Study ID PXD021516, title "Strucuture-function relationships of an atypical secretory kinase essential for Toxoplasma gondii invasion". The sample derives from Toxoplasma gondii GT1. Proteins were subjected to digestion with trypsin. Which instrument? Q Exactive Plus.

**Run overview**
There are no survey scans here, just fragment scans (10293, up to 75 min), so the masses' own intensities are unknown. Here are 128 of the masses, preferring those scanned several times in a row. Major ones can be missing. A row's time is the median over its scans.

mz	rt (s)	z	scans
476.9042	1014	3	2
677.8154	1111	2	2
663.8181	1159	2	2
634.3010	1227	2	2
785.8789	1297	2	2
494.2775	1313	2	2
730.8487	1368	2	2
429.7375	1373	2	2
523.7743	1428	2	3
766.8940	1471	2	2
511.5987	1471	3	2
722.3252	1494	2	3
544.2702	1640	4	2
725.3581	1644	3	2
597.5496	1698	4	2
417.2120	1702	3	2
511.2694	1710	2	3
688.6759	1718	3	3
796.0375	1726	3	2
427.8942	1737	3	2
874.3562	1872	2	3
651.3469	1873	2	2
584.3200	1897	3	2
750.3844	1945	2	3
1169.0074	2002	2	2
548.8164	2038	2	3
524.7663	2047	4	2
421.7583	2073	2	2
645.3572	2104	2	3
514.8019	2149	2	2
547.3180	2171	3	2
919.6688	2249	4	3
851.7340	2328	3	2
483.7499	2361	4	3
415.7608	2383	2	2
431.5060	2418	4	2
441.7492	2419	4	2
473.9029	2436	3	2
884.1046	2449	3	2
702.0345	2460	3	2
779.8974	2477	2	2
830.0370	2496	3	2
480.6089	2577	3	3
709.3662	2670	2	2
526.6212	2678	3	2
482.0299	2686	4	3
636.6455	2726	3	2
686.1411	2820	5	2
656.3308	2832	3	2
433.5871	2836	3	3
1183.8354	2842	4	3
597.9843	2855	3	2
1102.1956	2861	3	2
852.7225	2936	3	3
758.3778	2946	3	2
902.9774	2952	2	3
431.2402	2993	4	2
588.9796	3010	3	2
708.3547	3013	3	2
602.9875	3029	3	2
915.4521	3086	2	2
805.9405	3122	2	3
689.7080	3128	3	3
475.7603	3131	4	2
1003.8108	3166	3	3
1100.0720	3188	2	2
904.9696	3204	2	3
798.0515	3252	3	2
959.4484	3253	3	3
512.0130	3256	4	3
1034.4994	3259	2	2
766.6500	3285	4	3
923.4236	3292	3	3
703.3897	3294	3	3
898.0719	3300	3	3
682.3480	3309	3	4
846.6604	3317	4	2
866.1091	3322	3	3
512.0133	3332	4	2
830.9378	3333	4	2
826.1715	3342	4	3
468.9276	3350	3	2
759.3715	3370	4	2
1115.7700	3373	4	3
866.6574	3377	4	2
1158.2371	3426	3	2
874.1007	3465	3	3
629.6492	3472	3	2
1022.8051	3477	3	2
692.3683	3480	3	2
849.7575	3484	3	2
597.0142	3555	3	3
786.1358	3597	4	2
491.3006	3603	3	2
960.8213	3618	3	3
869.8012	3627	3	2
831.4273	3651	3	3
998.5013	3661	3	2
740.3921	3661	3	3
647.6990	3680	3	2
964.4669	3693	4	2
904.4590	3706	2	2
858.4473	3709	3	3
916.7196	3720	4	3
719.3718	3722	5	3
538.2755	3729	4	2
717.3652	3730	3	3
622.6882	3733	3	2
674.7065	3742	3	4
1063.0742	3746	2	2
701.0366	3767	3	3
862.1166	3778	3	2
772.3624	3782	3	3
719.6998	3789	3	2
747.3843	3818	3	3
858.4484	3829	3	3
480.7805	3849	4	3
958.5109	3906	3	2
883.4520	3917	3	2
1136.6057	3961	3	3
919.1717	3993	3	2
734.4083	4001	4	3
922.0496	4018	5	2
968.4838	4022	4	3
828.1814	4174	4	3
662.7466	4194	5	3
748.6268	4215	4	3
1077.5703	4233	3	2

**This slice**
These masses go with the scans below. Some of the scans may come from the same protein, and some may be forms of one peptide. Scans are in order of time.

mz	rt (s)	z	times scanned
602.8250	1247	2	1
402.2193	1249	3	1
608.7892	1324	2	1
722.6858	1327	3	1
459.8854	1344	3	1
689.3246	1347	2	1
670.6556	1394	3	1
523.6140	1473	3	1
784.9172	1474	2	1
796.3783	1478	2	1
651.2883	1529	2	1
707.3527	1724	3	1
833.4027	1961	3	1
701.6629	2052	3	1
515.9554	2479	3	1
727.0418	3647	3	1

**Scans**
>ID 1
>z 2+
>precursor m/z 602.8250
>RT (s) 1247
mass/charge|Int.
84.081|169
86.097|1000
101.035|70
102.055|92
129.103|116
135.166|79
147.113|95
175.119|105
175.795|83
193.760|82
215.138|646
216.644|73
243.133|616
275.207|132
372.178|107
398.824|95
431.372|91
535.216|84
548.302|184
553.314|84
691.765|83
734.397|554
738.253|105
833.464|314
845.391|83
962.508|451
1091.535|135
Sequence: IEEVSVSADKK - confident, 99%
Matched peaks: 147.113 is y1; 275.207 is y2; 548.302 is y5; 734.397 is y7; 833.464 is y8; 962.508 is y9; 243.133 is b2; 372.178 is b3; 129.103 is y1-H2O; 215.138 is a2; 84.081 is Imm-K-NH3; 86.097 is Imm-L/I; 102.055 is Imm-E

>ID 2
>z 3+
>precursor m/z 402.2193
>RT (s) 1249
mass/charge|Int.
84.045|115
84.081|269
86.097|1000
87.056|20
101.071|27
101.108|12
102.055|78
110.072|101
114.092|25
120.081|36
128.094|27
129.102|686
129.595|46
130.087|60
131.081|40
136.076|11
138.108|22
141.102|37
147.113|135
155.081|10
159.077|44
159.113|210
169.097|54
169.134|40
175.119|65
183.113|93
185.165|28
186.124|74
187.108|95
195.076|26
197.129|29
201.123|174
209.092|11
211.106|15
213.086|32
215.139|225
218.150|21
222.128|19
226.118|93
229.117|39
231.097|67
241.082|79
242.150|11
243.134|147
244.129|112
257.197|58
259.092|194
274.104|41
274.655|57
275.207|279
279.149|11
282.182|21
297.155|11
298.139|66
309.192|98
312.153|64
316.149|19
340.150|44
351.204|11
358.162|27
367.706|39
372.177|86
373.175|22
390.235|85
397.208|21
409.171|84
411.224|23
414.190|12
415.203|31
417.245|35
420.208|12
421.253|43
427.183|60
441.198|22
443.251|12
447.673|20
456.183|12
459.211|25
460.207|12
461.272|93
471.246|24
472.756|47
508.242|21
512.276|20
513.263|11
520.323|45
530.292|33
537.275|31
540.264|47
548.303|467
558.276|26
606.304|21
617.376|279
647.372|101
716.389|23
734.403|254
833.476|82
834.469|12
The same neutral mass as scan 1, in a different charge state and at about the same time. Recurring here: scan 1's b2, b3, y1, y2, y5, y7 and y8.
Sequence: IEEVSVSADKK - confident, 99%
Matched peaks: 147.113 is y1; 275.207 is y2; 138.108 is y2^2; 390.235 is y3; 461.272 is y4; 548.303 is y5; 274.655 is y5^2; 647.372 is y6; 734.403 is y7; 367.706 is y7^2; 833.476 is y8; 417.245 is y8^2; 243.134 is b2; 372.177 is b3; 471.246 is b4; 558.276 is b5; 129.102 is y1-H2O; 130.087 is y1-NH3; 257.197 is y2-H2O; 129.595 is y2-NH3^2; 187.108 is y3-NH3^2; 530.292 is y5-H2O; 716.389 is y7-H2O; 472.756 is y9-H2O^2; 537.275 is y10-H2O^2; 540.264 is b5-H2O; 215.139 is a2; 443.251 is a4; 131.081 is int SA-CO; 159.077 is int SA; 201.123 is int EV-CO; 211.106 is int EV-H2O; 229.117 is int EV; 231.097 is int EE-CO; 241.082 is int EE-H2O; 244.129 is int DK; 259.092 is int EE; 274.104 is int SAD; 298.139 is int EVS-H2O; 316.149 is int EVS; 340.150 is int EEV-H2O; 358.162 is int EEV; 84.045 is Imm-E-H2O; 84.081 is Imm-K-NH3; 86.097 is Imm-L/I; 101.108 is Imm-K; 102.055 is Imm-E

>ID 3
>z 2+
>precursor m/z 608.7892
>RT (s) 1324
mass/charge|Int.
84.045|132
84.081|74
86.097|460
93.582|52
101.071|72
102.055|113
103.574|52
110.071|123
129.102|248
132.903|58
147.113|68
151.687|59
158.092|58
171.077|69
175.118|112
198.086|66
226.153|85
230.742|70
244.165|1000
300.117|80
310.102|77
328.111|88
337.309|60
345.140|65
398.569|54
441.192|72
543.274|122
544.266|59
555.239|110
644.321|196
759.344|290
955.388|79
Sequence: QSEIDTPSDPK - confident, 99%
Matched peaks: 147.113 is y1; 244.165 is y2; 543.274 is y5; 644.321 is y6; 759.344 is y7; 345.140 is b3; 129.102 is y1-H2O; 226.153 is y2-H2O; 198.086 is b2-H2O; 328.111 is b3-NH3; 441.192 is b4-NH3; 555.239 is b5-H2O; 955.388 is b9-H2O; 101.071 is a1; 300.117 is int PSD; 84.045 is Imm-E-H2O; 84.081 is Imm-K-NH3; 86.097 is Imm-L/I; 102.055 is Imm-E

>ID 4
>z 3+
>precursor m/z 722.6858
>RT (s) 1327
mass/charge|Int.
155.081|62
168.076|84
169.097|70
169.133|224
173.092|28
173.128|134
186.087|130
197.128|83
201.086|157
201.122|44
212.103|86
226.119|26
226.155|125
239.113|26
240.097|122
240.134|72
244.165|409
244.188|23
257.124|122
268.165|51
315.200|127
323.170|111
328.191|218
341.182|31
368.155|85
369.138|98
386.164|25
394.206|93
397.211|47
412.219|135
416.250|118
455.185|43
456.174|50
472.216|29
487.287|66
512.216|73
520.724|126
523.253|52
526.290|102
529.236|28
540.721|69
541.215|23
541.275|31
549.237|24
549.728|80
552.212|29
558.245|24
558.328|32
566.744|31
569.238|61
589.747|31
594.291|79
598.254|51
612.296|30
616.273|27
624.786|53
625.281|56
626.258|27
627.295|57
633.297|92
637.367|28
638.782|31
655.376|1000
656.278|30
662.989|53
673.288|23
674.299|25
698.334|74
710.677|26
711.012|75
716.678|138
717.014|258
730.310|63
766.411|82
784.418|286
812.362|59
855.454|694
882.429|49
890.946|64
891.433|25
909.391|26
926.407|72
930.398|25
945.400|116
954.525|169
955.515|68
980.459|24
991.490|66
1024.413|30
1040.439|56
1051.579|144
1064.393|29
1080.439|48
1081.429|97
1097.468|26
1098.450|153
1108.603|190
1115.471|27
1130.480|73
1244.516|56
Sequence: QGAESNKNNDGPVAEPAATAPK - confident, 99%
Matched peaks: 244.165 is y2; 315.200 is y3; 416.250 is y4; 487.287 is y5; 558.328 is y6; 655.376 is y7; 328.191 is y7^2; 784.418 is y8; 855.454 is y9; 954.525 is y10; 1051.579 is y11; 526.290 is y11^2; 1108.603 is y12; 890.946 is y18^2; 186.087 is b2; 257.124 is b3; 386.164 is b4; 472.216 is b9^2; 1115.471 is b11; 558.245 is b11^2; 226.155 is y2-H2O; 637.367 is y7-H2O; 766.411 is y8-H2O; 882.429 is y18-NH3^2; 168.076 is b2-H2O; 239.113 is b3-H2O; 240.097 is b3-NH3; 368.155 is b4-H2O; 369.138 is b4-NH3; 455.185 is b5-H2O; 456.174 is b5-NH3; 569.238 is b6-H2O; 812.362 is b8-NH3; 926.407 is b9-NH3; 1040.439 is b10-H2O; 520.724 is b10-H2O^2; 1097.468 is b11-H2O; 1098.450 is b11-NH3; 549.237 is b11-H2O^2; 549.728 is b11-NH3^2; 598.254 is b12-NH3^2; 716.678 is prec-H2O^3; 717.014 is prec-NH3^3; 155.081 is int GP; 169.097 is int PA; 169.133 is int PV-CO; 173.092 is int AT; 197.128 is int PV; 201.086 is int AE; 240.134 is int PAA; 268.165 is int PVA; 341.182 is int PAAT; 412.219 is int PAATA

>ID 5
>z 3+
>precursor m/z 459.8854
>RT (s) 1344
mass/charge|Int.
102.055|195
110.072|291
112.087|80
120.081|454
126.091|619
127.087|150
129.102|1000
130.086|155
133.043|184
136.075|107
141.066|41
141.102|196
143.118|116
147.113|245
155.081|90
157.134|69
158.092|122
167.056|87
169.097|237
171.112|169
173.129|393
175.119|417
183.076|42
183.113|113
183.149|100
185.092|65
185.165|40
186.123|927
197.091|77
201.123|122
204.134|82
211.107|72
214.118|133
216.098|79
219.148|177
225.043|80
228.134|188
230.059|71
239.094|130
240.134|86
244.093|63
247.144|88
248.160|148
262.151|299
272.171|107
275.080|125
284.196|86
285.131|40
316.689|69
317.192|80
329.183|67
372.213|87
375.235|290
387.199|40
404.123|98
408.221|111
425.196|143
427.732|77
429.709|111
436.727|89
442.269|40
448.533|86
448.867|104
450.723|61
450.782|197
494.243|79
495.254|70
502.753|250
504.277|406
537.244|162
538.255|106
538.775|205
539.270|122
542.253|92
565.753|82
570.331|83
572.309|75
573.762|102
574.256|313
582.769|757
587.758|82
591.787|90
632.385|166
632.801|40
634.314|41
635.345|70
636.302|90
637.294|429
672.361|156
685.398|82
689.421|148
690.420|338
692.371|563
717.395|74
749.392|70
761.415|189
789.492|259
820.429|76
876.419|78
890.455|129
Sequence: NVC[Carbamidomethyl]NEEKELSR - confident, 99%
Matched peaks: 175.119 is y1; 262.151 is y2; 375.235 is y3; 504.277 is y4; 316.689 is y5^2; 761.415 is y6; 890.455 is y7; 502.753 is y8^2; 582.769 is y9^2; 214.118 is b2; 158.092 is y1-NH3; 436.727 is y7-H2O^2; 494.243 is y8-NH3^2; 573.762 is y9-H2O^2; 574.256 is y9-NH3^2; 197.091 is b2-NH3; 186.123 is a2; 404.123 is int C[Carbamidomethyl]NE; 102.055 is Imm-E; 112.087 is Imm-R-NH3; 133.043 is Imm-C(cam)

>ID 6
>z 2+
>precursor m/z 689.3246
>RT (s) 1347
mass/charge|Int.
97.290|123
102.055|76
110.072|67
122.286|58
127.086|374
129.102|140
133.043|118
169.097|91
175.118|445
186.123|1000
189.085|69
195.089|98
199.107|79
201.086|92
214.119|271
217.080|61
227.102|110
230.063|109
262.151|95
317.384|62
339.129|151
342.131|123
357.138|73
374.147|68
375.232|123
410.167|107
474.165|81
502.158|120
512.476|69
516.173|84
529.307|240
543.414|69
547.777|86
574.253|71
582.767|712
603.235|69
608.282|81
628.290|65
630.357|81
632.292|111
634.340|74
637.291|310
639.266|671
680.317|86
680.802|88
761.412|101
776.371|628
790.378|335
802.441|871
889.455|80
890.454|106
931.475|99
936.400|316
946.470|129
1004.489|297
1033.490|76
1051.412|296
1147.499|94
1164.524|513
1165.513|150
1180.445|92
The same neutral mass as scan 5, in a different charge state and at about the same time. Recurring here: that scan's b2, y1, y2, y3, y6, y7 and y9^2.
Sequence: NVC[Carbamidomethyl]NEEKELSR - confident, 99%
Matched peaks: 175.118 is y1; 262.151 is y2; 375.232 is y3; 761.412 is y6; 890.454 is y7; 1004.489 is y8; 1164.524 is y9; 582.767 is y9^2; 632.292 is y10^2; 214.119 is b2; 374.147 is b3; 1147.499 is y9-NH3; 574.253 is y9-NH3^2; 186.123 is a2; 680.317 is prec-H2O^2; 680.802 is prec-NH3^2; 102.055 is Imm-E; 133.043 is Imm-C(cam)

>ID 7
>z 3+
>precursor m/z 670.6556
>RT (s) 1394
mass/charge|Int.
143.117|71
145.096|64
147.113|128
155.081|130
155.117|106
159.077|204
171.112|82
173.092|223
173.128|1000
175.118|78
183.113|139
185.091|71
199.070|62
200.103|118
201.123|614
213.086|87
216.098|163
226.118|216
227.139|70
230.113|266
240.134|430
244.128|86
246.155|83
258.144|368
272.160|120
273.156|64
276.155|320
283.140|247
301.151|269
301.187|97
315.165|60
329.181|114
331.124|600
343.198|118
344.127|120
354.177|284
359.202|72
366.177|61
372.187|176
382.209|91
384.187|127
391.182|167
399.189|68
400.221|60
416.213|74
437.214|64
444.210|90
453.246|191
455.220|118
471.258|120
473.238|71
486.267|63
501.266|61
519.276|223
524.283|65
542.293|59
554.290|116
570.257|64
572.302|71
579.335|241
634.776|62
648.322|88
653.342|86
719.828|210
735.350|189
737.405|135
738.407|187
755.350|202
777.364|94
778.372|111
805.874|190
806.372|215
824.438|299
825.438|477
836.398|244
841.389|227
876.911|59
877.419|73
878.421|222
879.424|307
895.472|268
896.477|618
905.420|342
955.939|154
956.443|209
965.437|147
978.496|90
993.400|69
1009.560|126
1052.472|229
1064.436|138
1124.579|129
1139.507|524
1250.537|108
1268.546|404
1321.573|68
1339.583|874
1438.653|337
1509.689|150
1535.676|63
Sequence: VTGAATAVAESSETSEKDEK - confident, 99%
Matched peaks: 147.113 is y1; 276.155 is y2; 391.182 is y3; 519.276 is y4; 648.322 is y5; 735.350 is y6; 836.398 is y7; 965.437 is y8; 1052.472 is y9; 1139.507 is y10; 570.257 is y10^2; 1268.546 is y11; 634.776 is y11^2; 1339.583 is y12; 1438.653 is y13; 719.828 is y13^2; 1509.689 is y14; 755.350 is y14^2; 805.874 is y15^2; 841.389 is y16^2; 876.911 is y17^2; 905.420 is y18^2; 955.939 is y19^2; 201.123 is b2; 258.144 is b3; 329.181 is b4; 400.221 is b5; 501.266 is b6; 572.302 is b7; 1250.537 is y11-H2O; 1321.573 is y12-H2O; 183.113 is b2-H2O; 240.134 is b3-H2O; 382.209 is b5-H2O; 554.290 is b7-H2O; 173.128 is a2; 301.187 is a4; 143.117 is int AV-CO; 145.096 is int AT-CO; 155.081 is int AT-H2O; 159.077 is int TG; 171.112 is int AV; 173.092 is int AT; 200.103 is int GAA; 230.113 is int TGA; 244.128 is int KD; 272.160 is int TAV; 301.151 is int TGAA; 315.165 is int AATA; 343.198 is int ATAV; 806.372 is y15^2 13C; 877.419 is y17^2 13C; 956.443 is y19^2 13C
Likely interfering peptide: TNDLASGTPHVAR [z=2] - 175.118 is y1; 216.098 is b2; 246.155 is y2; 331.124 is b3; 444.210 is b4; 579.335 is y5; 737.405 is y7; 824.438 is y8; 895.472 is y9

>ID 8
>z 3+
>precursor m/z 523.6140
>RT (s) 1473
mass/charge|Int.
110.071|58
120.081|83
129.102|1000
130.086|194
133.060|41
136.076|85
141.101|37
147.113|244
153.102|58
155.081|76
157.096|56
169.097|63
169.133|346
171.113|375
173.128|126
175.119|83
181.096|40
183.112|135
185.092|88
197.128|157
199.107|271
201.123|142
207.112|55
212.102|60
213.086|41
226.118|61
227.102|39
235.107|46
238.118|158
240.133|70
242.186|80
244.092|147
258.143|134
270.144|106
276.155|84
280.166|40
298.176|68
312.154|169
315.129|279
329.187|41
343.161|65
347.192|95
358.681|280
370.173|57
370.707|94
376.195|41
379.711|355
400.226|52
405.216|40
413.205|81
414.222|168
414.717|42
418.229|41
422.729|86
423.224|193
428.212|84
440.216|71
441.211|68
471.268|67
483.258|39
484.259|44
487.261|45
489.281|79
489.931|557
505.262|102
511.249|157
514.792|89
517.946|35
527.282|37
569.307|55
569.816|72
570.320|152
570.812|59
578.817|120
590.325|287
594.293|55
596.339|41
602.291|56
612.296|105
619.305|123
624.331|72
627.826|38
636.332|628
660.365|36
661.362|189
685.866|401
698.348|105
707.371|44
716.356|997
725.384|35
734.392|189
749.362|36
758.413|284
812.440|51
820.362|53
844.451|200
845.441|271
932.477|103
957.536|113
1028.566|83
Sequence: TPVDQALKPNSAAEK - confident, 99%
Matched peaks: 147.113 is y1; 276.155 is y2; 347.192 is y3; 418.229 is y4; 505.262 is y5; 619.305 is y6; 716.356 is y7; 358.681 is y7^2; 844.451 is y8; 422.729 is y8^2; 957.536 is y9; 1028.566 is y10; 514.792 is y10^2; 578.817 is y11^2; 636.332 is y12^2; 685.866 is y13^2; 734.392 is y14^2; 489.931 is y14^3; 199.107 is b2; 298.176 is b3; 413.205 is b4; 612.296 is b6; 725.384 is b7; 129.102 is y1-H2O; 130.086 is y1-NH3; 258.143 is y2-H2O; 698.348 is y7-H2O; 569.816 is y11-H2O^2; 181.096 is b2-H2O; 280.166 is b3-H2O; 594.293 is b6-H2O; 707.371 is b7-H2O; 171.113 is a2; 169.133 is int PV-CO; 197.128 is int PV; 212.102 is int PN; 242.186 is int LK; 244.092 is int DQ; 312.154 is int PVD; 315.129 is int DQA; 343.161 is int VDQ; 370.173 is int PNSA; 428.212 is int DQAL; 440.216 is int PVDQ; 441.211 is int PNSAA; 511.249 is int PVDQA; 624.331 is int PVDQAL
Likely interfering peptide: LSSPATLNSR [z=2] - 175.119 is y1; 201.123 is b2; 376.195 is y3; 590.325 is y5; 661.362 is y6; 758.413 is y7; 845.441 is y8; 932.477 is y9

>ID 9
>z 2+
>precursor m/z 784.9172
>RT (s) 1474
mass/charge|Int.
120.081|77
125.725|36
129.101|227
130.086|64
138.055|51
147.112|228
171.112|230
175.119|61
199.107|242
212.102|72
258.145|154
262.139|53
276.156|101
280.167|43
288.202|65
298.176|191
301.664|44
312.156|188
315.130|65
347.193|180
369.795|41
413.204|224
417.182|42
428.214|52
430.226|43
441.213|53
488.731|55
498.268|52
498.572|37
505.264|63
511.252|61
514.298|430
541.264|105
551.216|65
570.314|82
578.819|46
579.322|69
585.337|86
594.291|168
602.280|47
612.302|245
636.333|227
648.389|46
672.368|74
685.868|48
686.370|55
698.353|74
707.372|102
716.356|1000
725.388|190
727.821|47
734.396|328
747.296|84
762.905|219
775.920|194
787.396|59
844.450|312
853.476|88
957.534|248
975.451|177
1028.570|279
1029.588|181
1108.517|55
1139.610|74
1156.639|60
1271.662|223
The same neutral mass as scan 8, at another charge and at about the same time. Recurring here: scan 8's y7, y8, y9, y10, y11^2, y12^2, y13^2 and y14^2.
Sequence: TPVDQALKPNSAAEK - confident, 99%
Matched peaks: 147.112 is y1; 276.156 is y2; 347.193 is y3; 505.264 is y5; 716.356 is y7; 844.450 is y8; 957.534 is y9; 1028.570 is y10; 1156.639 is y11; 578.819 is y11^2; 1271.662 is y12; 636.333 is y12^2; 685.868 is y13^2; 734.396 is y14^2; 199.107 is b2; 298.176 is b3; 413.204 is b4; 541.264 is b5; 612.302 is b6; 725.388 is b7; 853.476 is b8; 129.101 is y1-H2O; 130.086 is y1-NH3; 258.145 is y2-H2O; 602.280 is y6-NH3; 698.353 is y7-H2O; 1139.610 is y11-NH3; 570.314 is y11-NH3^2; 280.167 is b3-H2O; 594.291 is b6-H2O; 707.372 is b7-H2O; 171.112 is a2; 775.920 is prec-H2O^2; 212.102 is int PN; 312.156 is int PVD; 315.130 is int DQA; 428.214 is int DQAL; 511.252 is int PVDQA; 686.370 is y13^2 13C

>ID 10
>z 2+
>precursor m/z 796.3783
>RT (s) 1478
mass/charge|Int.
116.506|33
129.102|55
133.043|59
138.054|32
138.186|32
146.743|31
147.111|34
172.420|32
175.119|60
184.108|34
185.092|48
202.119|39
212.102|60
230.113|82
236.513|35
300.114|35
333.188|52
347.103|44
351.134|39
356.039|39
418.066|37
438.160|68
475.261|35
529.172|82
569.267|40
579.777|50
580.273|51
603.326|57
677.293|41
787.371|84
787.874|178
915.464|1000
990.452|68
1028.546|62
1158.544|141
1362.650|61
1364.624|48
Sequence: QTSSC[Carbamidomethyl]LPNTGAAASAR - fairly confident, 90%
Matched peaks: 175.119 is y1; 333.188 is y3; 475.261 is y5; 603.326 is y7; 915.464 is y10; 1028.546 is y11; 1362.650 is y14; 230.113 is b2; 677.293 is b6; 212.102 is b2-H2O; 300.114 is b3-NH3; 202.119 is a2; 787.371 is prec-H2O^2; 787.874 is prec-NH3^2; 133.043 is Imm-C(cam)

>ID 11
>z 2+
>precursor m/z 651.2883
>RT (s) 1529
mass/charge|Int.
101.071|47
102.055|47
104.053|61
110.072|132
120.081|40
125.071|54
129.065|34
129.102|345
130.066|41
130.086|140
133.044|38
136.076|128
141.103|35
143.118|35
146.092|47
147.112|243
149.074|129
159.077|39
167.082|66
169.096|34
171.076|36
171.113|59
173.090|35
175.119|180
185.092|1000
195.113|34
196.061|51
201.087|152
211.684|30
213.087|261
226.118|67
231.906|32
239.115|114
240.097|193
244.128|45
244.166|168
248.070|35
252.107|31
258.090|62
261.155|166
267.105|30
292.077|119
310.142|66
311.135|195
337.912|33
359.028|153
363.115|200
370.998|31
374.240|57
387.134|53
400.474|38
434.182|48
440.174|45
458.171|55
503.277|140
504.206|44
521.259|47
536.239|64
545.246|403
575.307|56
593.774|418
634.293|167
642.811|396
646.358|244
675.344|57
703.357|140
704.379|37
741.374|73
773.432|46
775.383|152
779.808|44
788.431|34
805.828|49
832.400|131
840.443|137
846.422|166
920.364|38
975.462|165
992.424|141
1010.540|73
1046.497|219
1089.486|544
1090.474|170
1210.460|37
Sequence: DPPC[Carbamidomethyl]EAEELNK - confident, 99%
Matched peaks: 147.112 is y1; 261.155 is y2; 374.240 is y3; 503.277 is y4; 703.357 is y6; 832.400 is y7; 992.424 is y8; 1089.486 is y9; 545.246 is y9^2; 593.774 is y10^2; 213.087 is b2; 310.142 is b3; 129.102 is y1-H2O; 130.086 is y1-NH3; 244.128 is y2-NH3; 536.239 is y9-H2O^2; 185.092 is a2; 387.134 is int PC[Carbamidomethyl]E; 458.171 is int PC[Carbamidomethyl]EA; 102.055 is Imm-E; 133.044 is Imm-C(cam)

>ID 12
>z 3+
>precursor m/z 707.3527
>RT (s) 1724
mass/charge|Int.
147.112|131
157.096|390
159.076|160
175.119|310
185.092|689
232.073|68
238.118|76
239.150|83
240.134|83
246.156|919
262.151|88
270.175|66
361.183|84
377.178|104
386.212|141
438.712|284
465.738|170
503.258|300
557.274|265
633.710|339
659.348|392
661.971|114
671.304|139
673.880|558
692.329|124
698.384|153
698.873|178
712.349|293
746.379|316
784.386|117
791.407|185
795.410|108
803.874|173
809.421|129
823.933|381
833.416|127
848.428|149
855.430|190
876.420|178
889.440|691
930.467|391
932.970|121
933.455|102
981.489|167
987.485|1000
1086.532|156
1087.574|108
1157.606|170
Sequence: ASPSPASVHEAVGPSSGVAADAR - confident, 99%
Matched peaks: 175.119 is y1; 246.156 is y2; 361.183 is y3; 503.258 is y5; 659.348 is y7; 746.379 is y8; 833.416 is y9; 930.467 is y10; 465.738 is y10^2; 987.485 is y11; 712.349 is y15^2; 889.440 is y19^2; 932.970 is y20^2; 981.489 is y21^2; 159.076 is b2; 238.118 is b3-H2O; 157.096 is int VG; 185.092 is int SP

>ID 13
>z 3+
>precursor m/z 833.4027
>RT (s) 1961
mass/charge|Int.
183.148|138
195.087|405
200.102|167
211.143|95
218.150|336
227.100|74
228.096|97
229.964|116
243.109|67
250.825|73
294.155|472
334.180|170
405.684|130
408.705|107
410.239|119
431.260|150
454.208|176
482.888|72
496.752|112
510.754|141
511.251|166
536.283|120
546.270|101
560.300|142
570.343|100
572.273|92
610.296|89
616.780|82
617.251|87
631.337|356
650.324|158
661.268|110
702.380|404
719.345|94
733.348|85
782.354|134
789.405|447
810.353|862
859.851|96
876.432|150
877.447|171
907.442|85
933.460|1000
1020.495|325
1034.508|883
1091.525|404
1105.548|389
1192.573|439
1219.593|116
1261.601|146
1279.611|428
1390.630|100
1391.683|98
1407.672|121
Sequence: GHVLENC[Carbamidomethyl]PLAQSSATGSSAAENVAK - confident, 99%
Matched peaks: 218.150 is y2; 431.260 is y4; 560.300 is y5; 631.337 is y6; 702.380 is y7; 789.405 is y8; 876.432 is y9; 933.460 is y10; 1034.508 is y11; 1105.548 is y12; 1192.573 is y13; 1279.611 is y14; 1407.672 is y15; 195.087 is b2; 294.155 is b3; 536.283 is b5; 650.324 is b6; 810.353 is b7; 405.684 is b7^2; 454.208 is b8^2; 1020.495 is b9; 510.754 is b9^2; 1091.525 is b10; 546.270 is b10^2; 1219.593 is b11; 610.296 is b11^2; 1261.601 is y14-H2O; 1390.630 is y15-NH3; 183.148 is int PL-CO; 200.102 is int AQ; 211.143 is int PL; 410.239 is int PLAQ; 511.251 is b9^2 13C

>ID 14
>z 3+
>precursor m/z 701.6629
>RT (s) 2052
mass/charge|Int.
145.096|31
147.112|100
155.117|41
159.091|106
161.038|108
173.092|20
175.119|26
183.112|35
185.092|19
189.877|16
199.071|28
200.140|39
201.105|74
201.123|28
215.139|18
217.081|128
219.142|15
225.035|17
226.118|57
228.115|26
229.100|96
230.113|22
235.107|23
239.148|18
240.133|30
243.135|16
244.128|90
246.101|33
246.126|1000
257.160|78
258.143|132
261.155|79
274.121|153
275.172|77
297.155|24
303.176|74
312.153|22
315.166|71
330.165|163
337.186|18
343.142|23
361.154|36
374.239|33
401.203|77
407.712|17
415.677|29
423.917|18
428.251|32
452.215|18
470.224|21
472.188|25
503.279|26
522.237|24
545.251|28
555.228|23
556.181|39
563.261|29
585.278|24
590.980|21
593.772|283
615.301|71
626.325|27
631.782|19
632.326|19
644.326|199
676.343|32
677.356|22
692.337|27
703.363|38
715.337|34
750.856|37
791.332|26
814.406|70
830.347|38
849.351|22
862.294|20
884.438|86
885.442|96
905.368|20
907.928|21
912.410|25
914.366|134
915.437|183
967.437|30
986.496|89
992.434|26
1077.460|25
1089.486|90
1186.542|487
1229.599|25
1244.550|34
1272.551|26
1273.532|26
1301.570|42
Against scan 11, the neutral mass is about 801.40 Da heavier. Shared peaks include scan 11's y2, y3, y4, y6, y8, y9, y9^2 and y10^2.
Sequence: C[Carbamidomethyl]ISELAKDPPC[Carbamidomethyl]EAEELNK - confident, 99%
Matched peaks: 147.112 is y1; 261.155 is y2; 374.239 is y3; 503.279 is y4; 632.326 is y5; 703.363 is y6; 992.434 is y8; 1089.486 is y9; 545.251 is y9^2; 1186.542 is y10; 593.772 is y10^2; 1301.570 is y11; 715.337 is y12^2; 750.856 is y13^2; 915.437 is y16^2; 274.121 is b2; 361.154 is b3; 244.128 is y2-NH3; 243.135 is y4-H2O^2; 615.301 is y5-NH3; 814.406 is y7-H2O; 343.142 is b3-H2O; 472.188 is b4-H2O; 585.278 is b5-H2O; 246.126 is a2; 183.112 is int IS-H2O; 199.071 is int SE-H2O; 200.140 is int AK; 201.123 is int IS; 217.081 is int SE; 312.153 is int ISE-H2O; 315.166 is int AKD; 330.165 is int ISE; 401.203 is int SELA; 428.251 is int LAKD

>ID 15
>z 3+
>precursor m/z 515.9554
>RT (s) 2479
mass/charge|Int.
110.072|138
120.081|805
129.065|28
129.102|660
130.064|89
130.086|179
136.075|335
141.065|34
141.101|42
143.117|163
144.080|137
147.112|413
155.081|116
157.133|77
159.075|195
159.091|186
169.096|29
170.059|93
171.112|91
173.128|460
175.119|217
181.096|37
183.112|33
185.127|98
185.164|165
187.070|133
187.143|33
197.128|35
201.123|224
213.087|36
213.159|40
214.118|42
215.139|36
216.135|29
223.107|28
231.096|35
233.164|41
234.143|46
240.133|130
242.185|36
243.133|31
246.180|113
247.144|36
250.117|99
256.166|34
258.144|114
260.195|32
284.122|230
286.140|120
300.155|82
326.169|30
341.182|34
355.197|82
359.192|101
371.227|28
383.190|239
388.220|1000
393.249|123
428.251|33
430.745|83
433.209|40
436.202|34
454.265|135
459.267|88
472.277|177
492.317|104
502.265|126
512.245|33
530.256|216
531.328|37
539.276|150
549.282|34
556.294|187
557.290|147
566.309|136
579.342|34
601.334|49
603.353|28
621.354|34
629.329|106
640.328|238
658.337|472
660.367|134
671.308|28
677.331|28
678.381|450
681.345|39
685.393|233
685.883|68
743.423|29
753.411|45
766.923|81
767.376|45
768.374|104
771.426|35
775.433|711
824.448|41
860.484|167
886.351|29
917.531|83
Sequence: DAIKETLPGEVFVK - confident, 99%
Matched peaks: 147.112 is y1; 246.180 is y2; 393.249 is y3; 197.128 is y3^2; 492.317 is y4; 621.354 is y5; 678.381 is y6; 775.433 is y7; 388.220 is y7^2; 187.070 is b2; 300.155 is b3; 428.251 is b4; 557.290 is b5; 658.337 is b6; 771.426 is b7; 129.102 is y1-H2O; 130.086 is y1-NH3; 603.353 is y5-H2O; 660.367 is y6-H2O; 539.276 is b5-H2O; 640.328 is b6-H2O; 753.411 is b7-H2O; 159.075 is a2; 743.423 is a7; 155.081 is int PG; 157.133 is int AI-CO; 185.127 is int AI; 187.143 is int TL-CO; 213.087 is int ET-H2O; 215.139 is int TL; 231.096 is int ET; 240.133 is int KE-H2O; 242.185 is int IK; 247.144 is int VF; 258.144 is int KE; 284.122 is int PGE; 286.140 is int GEV; 341.182 is int KET-H2O; 359.192 is int KET; 371.227 is int IKE; 383.190 is int PGEV; 433.209 is int GEVF; 472.277 is int IKET; 530.256 is int PGEVF; 629.329 is int PGEVFV; 120.081 is Imm-F

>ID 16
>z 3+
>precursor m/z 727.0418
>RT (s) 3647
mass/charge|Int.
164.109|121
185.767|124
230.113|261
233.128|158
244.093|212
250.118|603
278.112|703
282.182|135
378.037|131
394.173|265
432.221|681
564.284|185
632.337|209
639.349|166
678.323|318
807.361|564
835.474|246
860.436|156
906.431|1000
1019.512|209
Sequence: TQVVQTIENFIVENGLSC[Carbamidomethyl]K - fairly confident, 90%
Matched peaks: 394.173 is y3; 564.284 is y5; 678.323 is y6; 807.361 is y7; 906.431 is y8; 1019.512 is y9; 230.113 is b2; 639.349 is b6-H2O; 244.093 is int EN

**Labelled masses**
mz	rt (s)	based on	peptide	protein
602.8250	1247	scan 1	IEEVSVSADKK	HTH La-type RNA-binding domain-containing protein (S7V5D6)
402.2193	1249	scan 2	IEEVSVSADKK	HTH La-type RNA-binding domain-containing protein (S7V5D6)
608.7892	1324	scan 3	QSEIDTPSDPK	Zinc knuckle domain-containing protein (S7WA64)
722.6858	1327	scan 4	QGAESNKNNDGPVAEPAATAPK	HTH La-type RNA-binding domain-containing protein (S7V5D6)
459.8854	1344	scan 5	NVC[Carbamidomethyl]NEEKELSR	HTH La-type RNA-binding domain-containing protein (S7V5D6)
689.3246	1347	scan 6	NVC[Carbamidomethyl]NEEKELSR	HTH La-type RNA-binding domain-containing protein (S7V5D6)
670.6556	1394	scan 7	VTGAATAVAESSETSEKDEK	HTH La-type RNA-binding domain-containing protein (S7V5D6)
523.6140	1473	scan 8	TPVDQALKPNSAAEK	HTH La-type RNA-binding domain-containing protein (S7V5D6)
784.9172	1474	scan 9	TPVDQALKPNSAAEK	HTH La-type RNA-binding domain-containing protein (S7V5D6)
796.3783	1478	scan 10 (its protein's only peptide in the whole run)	QTSSC[Carbamidomethyl]LPNTGAAASAR	PUB domain-containing protein (S7WKB5) (rests on one peptide)
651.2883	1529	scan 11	DPPC[Carbamidomethyl]EAEELNK	HTH La-type RNA-binding domain-containing protein (S7V5D6)
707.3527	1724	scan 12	ASPSPASVHEAVGPSSGVAADAR	Pyridine nucleotide-disulfide oxidoreductase domain-containing protein (S7UYG7)
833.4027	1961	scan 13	GHVLENC[Carbamidomethyl]PLAQSSATGSSAAENVAK	Zinc knuckle domain-containing protein (S7WA64)
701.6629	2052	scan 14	C[Carbamidomethyl]ISELAKDPPC[Carbamidomethyl]EAEELNK	HTH La-type RNA-binding domain-containing protein (S7V5D6)
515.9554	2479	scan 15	DAIKETLPGEVFVK	HTH La-type RNA-binding domain-containing protein (S7V5D6)
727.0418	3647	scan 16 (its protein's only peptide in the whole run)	TQVVQTIENFIVENGLSC[Carbamidomethyl]K	Hydrolase, alpha/beta fold family protein (A0A125YZJ0) (rests on one peptide)

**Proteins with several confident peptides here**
- Scans 1, 2, 4, 5, 6, 7, 8, 9, 11, 14 and 15: 8 peptides of HTH La-type RNA-binding domain-containing protein (TGGT1_268950, S7V5D6). These scans cover residues 42-52, 221-234, 239-249, 347-361, 430-447 and 480-521 of its 543 residues.
- Scans 3 and 13: 2 peptides of Zinc knuckle domain-containing protein (TGGT1_218358, S7WA64). These scans cover residues 29-39 and 268-292 of its 442 residues.